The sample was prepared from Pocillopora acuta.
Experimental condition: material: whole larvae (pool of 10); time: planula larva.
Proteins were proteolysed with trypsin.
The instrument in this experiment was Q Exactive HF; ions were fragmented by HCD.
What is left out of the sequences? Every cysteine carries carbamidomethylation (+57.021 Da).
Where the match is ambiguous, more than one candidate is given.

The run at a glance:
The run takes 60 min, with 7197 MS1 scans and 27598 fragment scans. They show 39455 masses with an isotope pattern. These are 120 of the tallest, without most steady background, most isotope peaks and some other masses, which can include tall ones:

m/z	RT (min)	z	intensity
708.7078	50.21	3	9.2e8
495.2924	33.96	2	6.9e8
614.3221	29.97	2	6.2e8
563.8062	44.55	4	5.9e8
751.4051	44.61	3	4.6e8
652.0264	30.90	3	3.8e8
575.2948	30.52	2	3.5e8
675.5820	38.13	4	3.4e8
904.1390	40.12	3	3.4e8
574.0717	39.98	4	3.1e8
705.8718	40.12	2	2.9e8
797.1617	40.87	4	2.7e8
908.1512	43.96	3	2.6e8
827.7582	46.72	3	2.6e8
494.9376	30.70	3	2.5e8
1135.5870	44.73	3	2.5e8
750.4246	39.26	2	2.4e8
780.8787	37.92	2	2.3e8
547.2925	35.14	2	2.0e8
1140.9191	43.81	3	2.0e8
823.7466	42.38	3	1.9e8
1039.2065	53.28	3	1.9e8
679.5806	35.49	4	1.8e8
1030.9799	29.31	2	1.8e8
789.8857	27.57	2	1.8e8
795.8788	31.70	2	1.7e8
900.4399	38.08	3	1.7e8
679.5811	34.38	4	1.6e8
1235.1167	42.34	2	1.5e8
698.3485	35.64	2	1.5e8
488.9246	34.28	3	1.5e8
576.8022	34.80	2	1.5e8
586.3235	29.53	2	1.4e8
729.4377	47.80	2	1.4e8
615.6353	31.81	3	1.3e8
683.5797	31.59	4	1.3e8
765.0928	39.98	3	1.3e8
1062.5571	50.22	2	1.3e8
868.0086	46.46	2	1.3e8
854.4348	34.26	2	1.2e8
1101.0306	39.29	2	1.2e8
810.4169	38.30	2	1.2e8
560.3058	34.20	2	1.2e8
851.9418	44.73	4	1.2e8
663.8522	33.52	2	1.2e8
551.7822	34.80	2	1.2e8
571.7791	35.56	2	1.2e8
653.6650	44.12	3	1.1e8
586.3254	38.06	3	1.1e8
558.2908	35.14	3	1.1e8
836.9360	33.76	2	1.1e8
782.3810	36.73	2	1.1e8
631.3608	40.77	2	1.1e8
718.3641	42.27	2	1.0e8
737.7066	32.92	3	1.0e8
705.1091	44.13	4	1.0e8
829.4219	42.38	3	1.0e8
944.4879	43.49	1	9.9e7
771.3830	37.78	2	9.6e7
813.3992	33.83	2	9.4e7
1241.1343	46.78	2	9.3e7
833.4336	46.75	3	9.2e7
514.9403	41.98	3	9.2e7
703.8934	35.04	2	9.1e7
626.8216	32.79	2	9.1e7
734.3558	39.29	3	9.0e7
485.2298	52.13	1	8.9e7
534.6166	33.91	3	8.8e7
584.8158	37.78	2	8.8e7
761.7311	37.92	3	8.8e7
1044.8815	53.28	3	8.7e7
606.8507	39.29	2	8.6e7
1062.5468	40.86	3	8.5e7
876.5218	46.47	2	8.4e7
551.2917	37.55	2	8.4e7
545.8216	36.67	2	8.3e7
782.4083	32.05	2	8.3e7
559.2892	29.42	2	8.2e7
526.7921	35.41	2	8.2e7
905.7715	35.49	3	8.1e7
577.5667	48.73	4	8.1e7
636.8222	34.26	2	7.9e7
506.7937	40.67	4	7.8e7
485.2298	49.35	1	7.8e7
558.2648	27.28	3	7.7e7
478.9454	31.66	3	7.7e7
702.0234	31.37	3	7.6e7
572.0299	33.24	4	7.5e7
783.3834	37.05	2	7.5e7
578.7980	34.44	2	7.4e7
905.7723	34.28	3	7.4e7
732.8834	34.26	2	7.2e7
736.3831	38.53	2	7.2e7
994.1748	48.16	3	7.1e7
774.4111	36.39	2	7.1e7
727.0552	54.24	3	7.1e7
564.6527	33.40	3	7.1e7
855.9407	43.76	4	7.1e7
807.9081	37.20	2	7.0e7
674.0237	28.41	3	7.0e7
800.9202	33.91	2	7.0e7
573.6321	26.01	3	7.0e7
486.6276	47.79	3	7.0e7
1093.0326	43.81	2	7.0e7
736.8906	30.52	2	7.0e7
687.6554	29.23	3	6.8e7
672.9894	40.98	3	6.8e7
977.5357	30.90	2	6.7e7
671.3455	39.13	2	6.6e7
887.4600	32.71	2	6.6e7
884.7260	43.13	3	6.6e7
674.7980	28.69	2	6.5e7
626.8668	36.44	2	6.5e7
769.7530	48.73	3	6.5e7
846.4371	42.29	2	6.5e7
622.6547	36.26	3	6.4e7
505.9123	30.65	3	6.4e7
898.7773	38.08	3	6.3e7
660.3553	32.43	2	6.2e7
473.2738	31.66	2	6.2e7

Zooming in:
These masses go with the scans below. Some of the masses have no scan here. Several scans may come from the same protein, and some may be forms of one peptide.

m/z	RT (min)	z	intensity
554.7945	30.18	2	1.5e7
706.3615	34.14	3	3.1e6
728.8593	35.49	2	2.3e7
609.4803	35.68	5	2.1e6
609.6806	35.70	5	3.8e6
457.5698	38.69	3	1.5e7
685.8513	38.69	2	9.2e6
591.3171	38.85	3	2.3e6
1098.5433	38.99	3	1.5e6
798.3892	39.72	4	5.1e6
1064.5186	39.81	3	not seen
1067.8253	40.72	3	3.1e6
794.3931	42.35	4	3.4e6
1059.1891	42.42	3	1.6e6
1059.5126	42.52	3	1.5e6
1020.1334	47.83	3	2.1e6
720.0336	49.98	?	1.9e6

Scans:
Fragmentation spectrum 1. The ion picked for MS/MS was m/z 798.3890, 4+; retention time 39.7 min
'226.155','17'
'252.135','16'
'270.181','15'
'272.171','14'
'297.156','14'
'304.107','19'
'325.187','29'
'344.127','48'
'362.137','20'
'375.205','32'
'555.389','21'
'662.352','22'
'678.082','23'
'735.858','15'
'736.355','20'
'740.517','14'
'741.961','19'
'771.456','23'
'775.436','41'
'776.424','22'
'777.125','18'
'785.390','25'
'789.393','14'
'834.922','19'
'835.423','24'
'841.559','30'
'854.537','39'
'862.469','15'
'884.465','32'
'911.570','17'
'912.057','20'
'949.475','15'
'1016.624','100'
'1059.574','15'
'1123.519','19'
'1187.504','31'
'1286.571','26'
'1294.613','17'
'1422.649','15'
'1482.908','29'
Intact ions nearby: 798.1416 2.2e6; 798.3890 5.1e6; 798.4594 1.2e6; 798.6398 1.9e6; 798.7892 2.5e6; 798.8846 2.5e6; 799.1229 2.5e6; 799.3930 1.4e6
Match: KLDTFGLSSDNDEVVVAIVSDDGM[Oxidation]KYPMK with an M+1 precursor - 85%
Protein: Protein disulfide-isomerase (pdam_00000763, A0A3M6TV91, Pocillopora damicornis)
Interpreted peaks: 270.181 [internal VVA]; 375.205 [y(3)]; 662.352 [b(6)]; 735.858 [y(13)++]; 736.355 [y(13)++ isotope]; 775.436 [b(7)]; 785.390 [y(14)++]; 834.922 [y(15)++]; 835.423 [y(15)++ isotope]; 862.469 [b(8)]; 884.465 [y(16)++]; 1187.504 [y(10)]; 1286.571 [y(11)]; 1422.649 [b(13)]

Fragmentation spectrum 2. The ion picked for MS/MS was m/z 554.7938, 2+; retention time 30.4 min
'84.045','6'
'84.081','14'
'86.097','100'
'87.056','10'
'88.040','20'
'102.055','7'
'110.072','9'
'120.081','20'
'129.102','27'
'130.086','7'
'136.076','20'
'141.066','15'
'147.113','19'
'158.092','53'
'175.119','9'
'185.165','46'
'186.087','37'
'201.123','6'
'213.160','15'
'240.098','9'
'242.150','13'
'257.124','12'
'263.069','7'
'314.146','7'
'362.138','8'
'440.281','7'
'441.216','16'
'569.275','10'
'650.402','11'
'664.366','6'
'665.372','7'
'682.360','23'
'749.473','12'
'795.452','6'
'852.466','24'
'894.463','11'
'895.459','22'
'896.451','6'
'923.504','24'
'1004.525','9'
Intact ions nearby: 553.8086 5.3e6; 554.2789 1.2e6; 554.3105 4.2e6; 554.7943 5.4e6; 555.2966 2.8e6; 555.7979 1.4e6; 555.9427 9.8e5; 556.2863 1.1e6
Match: NAAGIIQYMK - 99%
Protein: Protein disulfide-isomerase (pdam_00000763, A0A3M6TV91, Pocillopora damicornis)
Interpreted peaks: 84.045 [Q-NH3 immonium]; 84.081 [K-NH3 immonium]; 86.097 [L/I immonium]; 87.056 [a(1)]; 129.102 [y(1)-H2O]; 130.086 [y(1)-NH3]; 136.076 [Y immonium]; 147.113 [y(1)]; 158.092 [a(2)]; 186.087 [b(2)]; 240.098 [b(3)-NH3]; 242.150 [internal IQ]; 257.124 [b(3)]; 314.146 [b(4)]; 441.216 [y(3)]; 569.275 [y(4)]; 682.360 [y(5)]; 852.466 [y(7)]; 923.504 [y(8)]

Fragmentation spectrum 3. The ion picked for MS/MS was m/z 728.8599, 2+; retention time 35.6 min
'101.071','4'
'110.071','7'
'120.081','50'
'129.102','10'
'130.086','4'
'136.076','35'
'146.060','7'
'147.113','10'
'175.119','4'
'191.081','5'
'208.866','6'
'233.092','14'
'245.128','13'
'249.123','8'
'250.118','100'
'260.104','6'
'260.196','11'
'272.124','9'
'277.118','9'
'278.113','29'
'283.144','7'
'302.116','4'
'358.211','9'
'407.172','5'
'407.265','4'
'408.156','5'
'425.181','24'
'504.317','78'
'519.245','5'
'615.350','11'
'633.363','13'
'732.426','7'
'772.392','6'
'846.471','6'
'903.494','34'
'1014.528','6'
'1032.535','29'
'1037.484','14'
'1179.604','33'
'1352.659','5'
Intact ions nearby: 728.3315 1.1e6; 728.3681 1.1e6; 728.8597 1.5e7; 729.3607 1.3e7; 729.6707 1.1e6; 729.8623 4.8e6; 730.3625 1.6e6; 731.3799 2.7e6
Match: NYFEGNVEPFIK - 99%
Protein: Protein disulfide-isomerase (pdam_00000763, A0A3M6TV91, Pocillopora damicornis)
Interpreted peaks: 120.081 [F immonium]; 129.102 [y(1)-H2O]; 130.086 [y(1)-NH3]; 136.076 [Y immonium]; 147.113 [y(1)]; 245.128 [internal PF]; 249.123 [internal FE-CO]; 250.118 [a(2)]; 260.104 [b(2)-H2O]; 260.196 [y(2)]; 277.118 [internal FE]; 278.113 [b(2)]; 358.211 [internal PFI]; 407.172 [b(3)-H2O]; 407.265 [y(3)]; 408.156 [b(3)-NH3]; 425.181 [b(3)]; 504.317 [y(4)]; 615.350 [y(5)-H2O]; 633.363 [y(5)]; 732.426 [y(6)]; 846.471 [y(7)]; 903.494 [y(8)]; 1014.528 [y(9)-H2O]; 1032.535 [y(9)]; 1179.604 [y(10)]

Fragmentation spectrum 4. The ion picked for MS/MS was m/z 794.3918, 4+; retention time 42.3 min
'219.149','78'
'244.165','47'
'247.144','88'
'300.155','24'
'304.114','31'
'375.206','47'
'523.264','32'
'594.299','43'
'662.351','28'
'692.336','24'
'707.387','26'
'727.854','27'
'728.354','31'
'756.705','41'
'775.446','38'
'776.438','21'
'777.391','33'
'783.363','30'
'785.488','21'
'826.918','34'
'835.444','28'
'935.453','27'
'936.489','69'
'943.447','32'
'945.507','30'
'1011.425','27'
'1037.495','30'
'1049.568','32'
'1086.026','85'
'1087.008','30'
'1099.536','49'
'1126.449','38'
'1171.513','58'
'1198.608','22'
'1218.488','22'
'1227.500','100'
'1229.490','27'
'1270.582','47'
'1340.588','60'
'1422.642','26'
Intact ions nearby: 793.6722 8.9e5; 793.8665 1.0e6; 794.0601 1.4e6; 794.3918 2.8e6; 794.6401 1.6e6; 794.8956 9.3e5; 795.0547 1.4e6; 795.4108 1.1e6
Match: KLDTFGLSSDNDEVVVAIVSDDGMKYPMK with an M+1 precursor - 90%
Protein: Protein disulfide-isomerase (pdam_00000763, A0A3M6TV91, Pocillopora damicornis)
Interpreted peaks: 375.206 [y(3)]; 662.351 [b(6)]; 692.336 [y(12)++]; 727.854 [y(13)++]; 728.354 [y(13)++ isotope]; 777.391 [y(14)++]; 826.918 [y(15)++]; 1171.513 [y(10)]; 1270.582 [y(11)]; 1422.642 [b(13)]

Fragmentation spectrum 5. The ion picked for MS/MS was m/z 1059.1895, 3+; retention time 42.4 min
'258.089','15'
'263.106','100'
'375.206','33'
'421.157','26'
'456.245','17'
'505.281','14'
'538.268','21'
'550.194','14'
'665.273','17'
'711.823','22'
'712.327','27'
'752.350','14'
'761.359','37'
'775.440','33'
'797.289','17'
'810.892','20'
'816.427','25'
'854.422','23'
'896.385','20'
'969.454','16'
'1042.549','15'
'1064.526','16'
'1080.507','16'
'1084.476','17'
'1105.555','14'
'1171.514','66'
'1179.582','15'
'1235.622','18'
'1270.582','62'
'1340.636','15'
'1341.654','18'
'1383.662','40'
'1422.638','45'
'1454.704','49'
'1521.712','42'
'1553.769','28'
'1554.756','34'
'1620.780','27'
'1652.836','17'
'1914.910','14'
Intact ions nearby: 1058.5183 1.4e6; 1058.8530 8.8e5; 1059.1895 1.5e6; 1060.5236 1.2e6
Match: KLDTFGLSSDNDEVVVAIVSDDGMKYPMK with an M+2 precursor - 99%
Protein: Protein disulfide-isomerase (pdam_00000763, A0A3M6TV91, Pocillopora damicornis)
Interpreted peaks: 375.206 [y(3)]; 538.268 [y(4)]; 711.823 [b(13)++]; 712.327 [b(13)++ isotope]; 752.350 [b(14)-H2O++]; 761.359 [b(14)++]; 775.440 [b(7)]; 810.892 [b(15)++]; 854.422 [y(7)]; 969.454 [y(8)]; 1064.526 [b(10)]; 1084.476 [y(9)]; 1171.514 [y(10)]; 1270.582 [y(11)]; 1383.662 [y(12)]; 1422.638 [b(13)]; 1454.704 [y(13)]; 1521.712 [b(14)]; 1553.769 [y(14)]; 1620.780 [b(15)]; 1652.836 [y(15)]

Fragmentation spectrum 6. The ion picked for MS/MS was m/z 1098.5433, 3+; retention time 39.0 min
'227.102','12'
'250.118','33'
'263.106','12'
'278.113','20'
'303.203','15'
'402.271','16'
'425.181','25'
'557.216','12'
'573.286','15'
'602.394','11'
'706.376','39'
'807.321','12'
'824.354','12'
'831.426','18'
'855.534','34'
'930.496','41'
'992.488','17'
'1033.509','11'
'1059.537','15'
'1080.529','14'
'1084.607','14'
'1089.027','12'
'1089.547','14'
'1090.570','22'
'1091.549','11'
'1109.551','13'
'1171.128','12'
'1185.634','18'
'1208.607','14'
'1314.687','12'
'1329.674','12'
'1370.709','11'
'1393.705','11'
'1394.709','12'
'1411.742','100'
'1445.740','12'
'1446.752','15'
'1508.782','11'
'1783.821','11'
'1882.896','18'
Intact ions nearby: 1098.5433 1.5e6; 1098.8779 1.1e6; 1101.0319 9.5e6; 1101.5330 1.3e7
Match: NYFEGNVEPFIKSEEVPETNDGPVTVVVGK - 90%
Protein: Protein disulfide-isomerase (pdam_00000763, A0A3M6TV91, Pocillopora damicornis)
Interpreted peaks: 227.102 [internal EP]; 250.118 [a(2)]; 278.113 [b(2)]; 303.203 [y(3)]; 402.271 [y(4)]; 425.181 [b(3)]; 602.394 [y(6)]; 706.376 [y(14)++]; 807.321 [b(7)-NH3]; 824.354 [b(7)]; 855.534 [y(9)]; 1084.607 [y(11)]; 1171.128 [y(22)++]; 1185.634 [y(12)]; 1314.687 [y(13)]; 1370.709 [y(26)++]; 1393.705 [y(14)-H2O]; 1394.709 [y(14)-NH3]; 1411.742 [y(14)]; 1508.782 [y(28)++]; 1783.821 [b(15)]; 1882.896 [b(16)]

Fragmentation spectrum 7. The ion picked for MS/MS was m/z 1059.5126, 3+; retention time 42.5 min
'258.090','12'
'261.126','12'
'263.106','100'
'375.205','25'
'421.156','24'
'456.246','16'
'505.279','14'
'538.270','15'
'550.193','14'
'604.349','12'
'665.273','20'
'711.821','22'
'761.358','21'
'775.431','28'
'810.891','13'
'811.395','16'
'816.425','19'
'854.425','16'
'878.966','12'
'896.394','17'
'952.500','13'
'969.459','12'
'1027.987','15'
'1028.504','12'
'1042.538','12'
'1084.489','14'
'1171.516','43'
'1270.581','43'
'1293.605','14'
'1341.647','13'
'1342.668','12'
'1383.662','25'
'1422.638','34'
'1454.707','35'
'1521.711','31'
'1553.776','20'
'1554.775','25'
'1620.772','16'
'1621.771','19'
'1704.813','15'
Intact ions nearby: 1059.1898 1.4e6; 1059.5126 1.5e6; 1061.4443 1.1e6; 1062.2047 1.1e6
Match: KLDTFGLSSDNDEVVVAIVSDDGMKYPMK with an M+3 precursor - 99%
Protein: Protein disulfide-isomerase (pdam_00000763, A0A3M6TV91, Pocillopora damicornis)
Interpreted peaks: 261.126 [y(2)-NH3]; 375.205 [y(3)]; 538.270 [y(4)]; 711.821 [b(13)++]; 761.358 [b(14)++]; 775.431 [b(7)]; 810.891 [b(15)++]; 811.395 [b(15)++ isotope]; 854.425 [y(7)]; 952.500 [b(18)++]; 969.459 [y(8)]; 1084.489 [y(9)]; 1171.516 [y(10)]; 1270.581 [y(11)]; 1293.605 [b(12)]; 1383.662 [y(12)]; 1422.638 [b(13)]; 1454.707 [y(13)]; 1521.711 [b(14)]; 1553.776 [y(14)]; 1554.775 [y(14) isotope]; 1620.772 [b(15)]; 1621.771 [b(15) isotope]

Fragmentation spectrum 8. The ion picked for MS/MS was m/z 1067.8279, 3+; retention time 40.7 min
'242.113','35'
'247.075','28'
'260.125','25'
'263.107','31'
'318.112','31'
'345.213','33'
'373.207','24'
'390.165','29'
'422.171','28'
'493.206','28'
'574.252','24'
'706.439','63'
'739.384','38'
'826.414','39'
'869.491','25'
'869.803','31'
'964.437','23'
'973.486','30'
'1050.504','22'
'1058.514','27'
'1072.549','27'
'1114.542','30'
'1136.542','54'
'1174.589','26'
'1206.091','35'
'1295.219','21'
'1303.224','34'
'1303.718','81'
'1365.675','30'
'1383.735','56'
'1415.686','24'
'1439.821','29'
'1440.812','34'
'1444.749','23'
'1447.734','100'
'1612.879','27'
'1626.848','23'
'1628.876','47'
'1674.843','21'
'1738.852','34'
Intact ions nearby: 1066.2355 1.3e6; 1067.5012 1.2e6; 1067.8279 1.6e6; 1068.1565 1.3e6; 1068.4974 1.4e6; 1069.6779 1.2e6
Match: MDATANDAPSPYEVSGFPTIYFSPM[Oxidation]YGKK with an M+1 precursor - 80%
Protein: Protein disulfide-isomerase (pdam_00000763, A0A3M6TV91, Pocillopora damicornis), if the peptide is right
Interpreted peaks: 247.075 [b(2)]; 318.112 [b(3)]; 390.165 [internal PYE]; 574.252 [internal PSPYE]; 739.384 [y(6)]; 826.414 [y(7)]; 973.486 [y(8)]; 1072.549 [y(9)-CH4SO]; 1136.542 [y(9)]; 1206.091 [y(21)++]; 1383.735 [y(12)-CH4SO]; 1447.734 [y(12)]; 1738.852 [y(15)]

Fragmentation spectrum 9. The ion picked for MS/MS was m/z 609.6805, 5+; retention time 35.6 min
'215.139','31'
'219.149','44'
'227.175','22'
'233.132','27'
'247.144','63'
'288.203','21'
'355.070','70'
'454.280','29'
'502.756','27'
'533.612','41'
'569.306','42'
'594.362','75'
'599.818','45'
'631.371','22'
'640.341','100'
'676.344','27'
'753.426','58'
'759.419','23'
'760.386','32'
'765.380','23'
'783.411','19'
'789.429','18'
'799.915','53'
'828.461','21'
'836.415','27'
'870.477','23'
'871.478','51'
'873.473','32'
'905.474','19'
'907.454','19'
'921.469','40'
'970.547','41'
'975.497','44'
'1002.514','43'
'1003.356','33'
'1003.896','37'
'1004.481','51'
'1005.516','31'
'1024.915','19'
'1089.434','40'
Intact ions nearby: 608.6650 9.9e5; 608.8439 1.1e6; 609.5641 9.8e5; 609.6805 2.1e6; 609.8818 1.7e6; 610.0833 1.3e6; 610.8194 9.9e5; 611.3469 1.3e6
Match: TANEM[Oxidation]RDDYYFAHTTSEEILADLGHK with an M+1 precursor - 60%
Protein: Protein disulfide-isomerase (pdam_00000763, A0A3M6TV91, Pocillopora damicornis), if the peptide is right
Interpreted peaks: 454.280 [y(4)]; 569.306 [y(5)]; 640.341 [y(6)]; 753.426 [y(7)]; 1024.915 [b(17)++]; 1089.434 [b(18)++]

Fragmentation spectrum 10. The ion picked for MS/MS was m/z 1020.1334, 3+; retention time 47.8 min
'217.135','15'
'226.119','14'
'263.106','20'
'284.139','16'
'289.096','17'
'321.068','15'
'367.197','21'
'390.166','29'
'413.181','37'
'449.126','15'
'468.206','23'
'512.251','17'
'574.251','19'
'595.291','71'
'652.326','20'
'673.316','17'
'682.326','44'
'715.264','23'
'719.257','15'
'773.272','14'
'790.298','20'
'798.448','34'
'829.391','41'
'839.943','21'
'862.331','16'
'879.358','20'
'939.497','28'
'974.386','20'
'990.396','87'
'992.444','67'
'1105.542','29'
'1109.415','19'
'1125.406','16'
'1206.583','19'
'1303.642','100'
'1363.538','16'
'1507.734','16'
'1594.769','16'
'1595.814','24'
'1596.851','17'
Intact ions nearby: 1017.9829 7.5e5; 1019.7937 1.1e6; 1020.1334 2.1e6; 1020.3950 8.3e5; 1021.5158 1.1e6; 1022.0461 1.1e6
Match: MDATANDAPSPYEVSGFPTIYFSPMYGK with an M+2 precursor - 99%
Protein: Protein disulfide-isomerase (pdam_00000763, A0A3M6TV91, Pocillopora damicornis)
Interpreted peaks: 367.197 [y(3)]; 390.166 [internal PYE]; 574.251 [internal PSPYE]; 595.291 [y(5)]; 652.326 [y(11)++]; 673.316 [internal PSPYEV]; 682.326 [y(6)]; 719.257 [b(7)]; 773.272 [b(8)-NH3]; 790.298 [b(8)]; 829.391 [y(7)]; 974.386 [b(10)]; 992.444 [y(8)]; 1105.542 [y(9)]; 1206.583 [y(10)]; 1303.642 [y(11)]; 1363.538 [b(13)]; 1507.734 [y(13)]; 1594.769 [y(14)]

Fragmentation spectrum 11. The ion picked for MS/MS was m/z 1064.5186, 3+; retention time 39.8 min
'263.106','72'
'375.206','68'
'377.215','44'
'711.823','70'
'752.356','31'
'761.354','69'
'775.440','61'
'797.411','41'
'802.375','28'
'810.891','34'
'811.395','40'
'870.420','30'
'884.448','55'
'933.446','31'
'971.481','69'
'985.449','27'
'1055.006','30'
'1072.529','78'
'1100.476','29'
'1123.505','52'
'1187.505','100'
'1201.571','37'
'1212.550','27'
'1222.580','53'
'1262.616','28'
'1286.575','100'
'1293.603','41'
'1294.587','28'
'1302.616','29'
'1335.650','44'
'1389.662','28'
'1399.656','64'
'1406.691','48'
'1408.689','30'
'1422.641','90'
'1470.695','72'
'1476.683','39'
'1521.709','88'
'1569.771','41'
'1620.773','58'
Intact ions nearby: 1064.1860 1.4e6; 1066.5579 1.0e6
Match: KLDTFGLSSDNDEVVVAIVSDDGM[Oxidation]KYPMK with an M+2 precursor - 98%
Protein: Protein disulfide-isomerase (pdam_00000763, A0A3M6TV91, Pocillopora damicornis)
Interpreted peaks: 375.206 [y(3)]; 711.823 [b(13)++]; 752.356 [b(14)-H2O++]; 761.354 [b(14)++]; 775.440 [b(7)]; 802.375 [b(15)-NH3++]; 810.891 [b(15)++]; 811.395 [b(15)++ isotope]; 870.420 [y(7)]; 884.448 [y(16)++]; 985.449 [y(8)]; 1055.006 [y(19)-NH3++]; 1100.476 [y(9)]; 1123.505 [y(10)-CH4SO]; 1187.505 [y(10)]; 1222.580 [y(11)-CH4SO]; 1286.575 [y(11)]; 1293.603 [b(12)]; 1399.656 [y(12)]; 1406.691 [y(13)-CH4SO]; 1422.641 [b(13)]; 1470.695 [y(13)]; 1521.709 [b(14)]; 1569.771 [y(14)]; 1620.773 [b(15)]

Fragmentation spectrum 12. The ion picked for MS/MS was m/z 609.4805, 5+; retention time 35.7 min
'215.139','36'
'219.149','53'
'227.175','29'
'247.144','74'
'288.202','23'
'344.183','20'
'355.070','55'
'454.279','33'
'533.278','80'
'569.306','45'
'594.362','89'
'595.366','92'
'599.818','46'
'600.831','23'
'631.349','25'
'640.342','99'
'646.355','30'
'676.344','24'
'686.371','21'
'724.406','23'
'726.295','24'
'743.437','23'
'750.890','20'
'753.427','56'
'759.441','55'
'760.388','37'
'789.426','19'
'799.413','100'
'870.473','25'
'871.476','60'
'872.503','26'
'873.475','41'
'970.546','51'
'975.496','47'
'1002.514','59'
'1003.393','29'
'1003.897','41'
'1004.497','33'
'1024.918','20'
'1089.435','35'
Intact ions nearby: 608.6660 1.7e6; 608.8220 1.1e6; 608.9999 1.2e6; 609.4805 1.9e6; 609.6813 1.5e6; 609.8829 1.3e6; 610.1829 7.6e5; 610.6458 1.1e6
Match: TANEM[Oxidation]RDDYYFAHTTSEEILADLGHK - 60%
Protein: Protein disulfide-isomerase (pdam_00000763, A0A3M6TV91, Pocillopora damicornis), if the peptide is right
Interpreted peaks: 454.279 [y(4)]; 569.306 [y(5)]; 640.342 [y(6)]; 753.427 [y(7)]; 1024.918 [b(17)++]; 1089.435 [b(18)++]

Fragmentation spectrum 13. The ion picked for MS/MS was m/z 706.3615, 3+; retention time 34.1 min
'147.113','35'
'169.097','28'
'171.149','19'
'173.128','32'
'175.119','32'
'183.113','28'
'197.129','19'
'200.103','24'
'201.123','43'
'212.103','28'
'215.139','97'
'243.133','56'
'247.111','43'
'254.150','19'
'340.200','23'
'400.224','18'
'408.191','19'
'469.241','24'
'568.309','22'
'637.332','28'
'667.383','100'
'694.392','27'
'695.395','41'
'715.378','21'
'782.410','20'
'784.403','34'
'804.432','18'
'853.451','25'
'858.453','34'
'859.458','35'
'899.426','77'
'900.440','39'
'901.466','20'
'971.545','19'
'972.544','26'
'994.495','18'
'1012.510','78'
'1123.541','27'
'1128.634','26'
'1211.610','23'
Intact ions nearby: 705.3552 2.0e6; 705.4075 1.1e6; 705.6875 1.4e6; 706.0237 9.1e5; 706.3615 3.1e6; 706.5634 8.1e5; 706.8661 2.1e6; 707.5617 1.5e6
Match: LEPNKEVFTGM[Oxidation]ADPFYIK with an M+2 precursor - 70%
Protein: Protein disulfide-isomerase (pdam_00000763, A0A3M6TV91, Pocillopora damicornis), if the peptide is right
Interpreted peaks: 147.113 [y(1)]; 215.139 [a(2)]; 243.133 [b(2)]; 340.200 [internal PNK]; 408.191 [internal PFY]; 469.241 [internal EPNK]; 568.309 [internal PNKEV]; 667.383 [y(5)]; 715.378 [internal PNKEVF]; 782.410 [y(6)]; 853.451 [y(7)]

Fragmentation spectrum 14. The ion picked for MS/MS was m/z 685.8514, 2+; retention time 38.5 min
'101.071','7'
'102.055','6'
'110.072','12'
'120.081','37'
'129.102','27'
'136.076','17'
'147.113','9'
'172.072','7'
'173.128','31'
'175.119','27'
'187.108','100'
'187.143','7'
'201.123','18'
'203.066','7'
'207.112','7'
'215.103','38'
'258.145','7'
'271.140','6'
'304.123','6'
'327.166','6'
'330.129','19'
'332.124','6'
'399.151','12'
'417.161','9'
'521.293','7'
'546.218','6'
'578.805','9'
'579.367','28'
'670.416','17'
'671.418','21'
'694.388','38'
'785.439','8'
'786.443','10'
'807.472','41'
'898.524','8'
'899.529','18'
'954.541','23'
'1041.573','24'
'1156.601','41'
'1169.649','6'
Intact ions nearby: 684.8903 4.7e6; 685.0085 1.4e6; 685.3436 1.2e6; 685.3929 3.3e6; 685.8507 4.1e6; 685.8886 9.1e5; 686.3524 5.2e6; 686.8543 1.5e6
Match: DVDSFIDYLKR - 99%
Protein: Protein disulfide-isomerase (pdam_00000763, A0A3M6TV91, Pocillopora damicornis)
Interpreted peaks: 120.081 [F immonium]; 136.076 [Y immonium]; 175.119 [y(1)]; 187.108 [a(2)]; 203.066 [internal DS]; 215.103 [b(2)]; 330.129 [b(3)]; 399.151 [b(4)-H2O]; 417.161 [b(4)]; 521.293 [y(8)++]; 546.218 [b(5)-H2O]; 578.805 [y(9)++]; 579.367 [y(4)]; 694.388 [y(5)]; 807.472 [y(6)]; 954.541 [y(7)]; 1041.573 [y(8)]; 1156.601 [y(9)]

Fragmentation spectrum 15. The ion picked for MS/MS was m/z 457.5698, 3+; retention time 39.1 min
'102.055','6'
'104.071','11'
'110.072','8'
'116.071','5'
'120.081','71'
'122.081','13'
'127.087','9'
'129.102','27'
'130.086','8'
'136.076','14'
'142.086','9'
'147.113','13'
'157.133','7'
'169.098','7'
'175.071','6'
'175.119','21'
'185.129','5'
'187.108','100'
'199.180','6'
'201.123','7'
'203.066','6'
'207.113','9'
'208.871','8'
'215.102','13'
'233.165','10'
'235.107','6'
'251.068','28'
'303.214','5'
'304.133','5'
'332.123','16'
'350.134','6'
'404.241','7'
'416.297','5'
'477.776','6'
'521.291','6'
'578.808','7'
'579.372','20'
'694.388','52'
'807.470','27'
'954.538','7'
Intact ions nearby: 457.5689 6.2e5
Same neutral mass as scan 14, at another charge. Recurring here: that scan's b(2), y(1), y(4), y(5), y(6), y(7), y(8)++ and y(9)++.
Match: DVDSFIDYLKR - 99%
Protein: Protein disulfide-isomerase (pdam_00000763, A0A3M6TV91, Pocillopora damicornis)
Interpreted peaks: 120.081 [F immonium]; 136.076 [Y immonium]; 175.071 [internal DS-CO]; 175.119 [y(1)]; 187.108 [a(2)]; 203.066 [internal DS]; 207.113 [internal SF-CO]; 215.102 [b(2)]; 235.107 [internal SF]; 303.214 [y(2)]; 332.123 [internal DSF-H2O]; 350.134 [internal DSF]; 404.241 [y(6)++]; 416.297 [y(3)]; 477.776 [y(7)++]; 521.291 [y(8)++]; 578.808 [y(9)++]; 579.372 [y(4)]; 694.388 [y(5)]; 807.470 [y(6)]; 954.538 [y(7)]

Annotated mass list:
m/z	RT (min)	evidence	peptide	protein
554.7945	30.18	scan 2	NAAGIIQYMK	Protein disulfide-isomerase (A0A3M6TV91)
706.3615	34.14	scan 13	LEPNKEVFTGM[Oxidation]ADPFYIK with an M+2 precursor (uncertain)	Protein disulfide-isomerase (A0A3M6TV91), if the peptide is right
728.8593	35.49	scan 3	NYFEGNVEPFIK	Protein disulfide-isomerase (A0A3M6TV91)
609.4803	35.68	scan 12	TANEM[Oxidation]RDDYYFAHTTSEEILADLGHK (uncertain)	Protein disulfide-isomerase (A0A3M6TV91), if the peptide is right
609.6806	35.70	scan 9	TANEM[Oxidation]RDDYYFAHTTSEEILADLGHK with an M+1 precursor (uncertain)	Protein disulfide-isomerase (A0A3M6TV91), if the peptide is right
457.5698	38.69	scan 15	DVDSFIDYLKR	Protein disulfide-isomerase (A0A3M6TV91)
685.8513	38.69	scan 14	DVDSFIDYLKR	Protein disulfide-isomerase (A0A3M6TV91)
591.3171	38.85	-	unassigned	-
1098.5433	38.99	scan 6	NYFEGNVEPFIKSEEVPETNDGPVTVVVGK	Protein disulfide-isomerase (A0A3M6TV91)
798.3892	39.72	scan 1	KLDTFGLSSDNDEVVVAIVSDDGM[Oxidation]KYPMK with an M+1 precursor	Protein disulfide-isomerase (A0A3M6TV91)
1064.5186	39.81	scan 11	KLDTFGLSSDNDEVVVAIVSDDGM[Oxidation]KYPMK with an M+2 precursor	Protein disulfide-isomerase (A0A3M6TV91)
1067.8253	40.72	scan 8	MDATANDAPSPYEVSGFPTIYFSPM[Oxidation]YGKK with an M+1 precursor (uncertain)	Protein disulfide-isomerase (A0A3M6TV91), if the peptide is right
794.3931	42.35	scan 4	KLDTFGLSSDNDEVVVAIVSDDGMKYPMK with an M+1 precursor	Protein disulfide-isomerase (A0A3M6TV91)
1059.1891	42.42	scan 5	KLDTFGLSSDNDEVVVAIVSDDGMKYPMK with an M+2 precursor	Protein disulfide-isomerase (A0A3M6TV91)
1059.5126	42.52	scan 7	KLDTFGLSSDNDEVVVAIVSDDGMKYPMK with an M+3 precursor	Protein disulfide-isomerase (A0A3M6TV91)
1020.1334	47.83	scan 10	MDATANDAPSPYEVSGFPTIYFSPMYGK with an M+2 precursor	Protein disulfide-isomerase (A0A3M6TV91)
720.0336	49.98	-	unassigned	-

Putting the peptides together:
- Scans 1, 2, 3, 4, 5, 6, 7, 10, 11, 14 and 15: 6 peptides of Protein disulfide-isomerase (pdam_00000763, A0A3M6TV91, Pocillopora damicornis). These scans cover residues 114-123, 299-327, 341-370, 420-447 and 458-468 of its 493 residues. Scans 8, 9, 12 and 13 may belong here too.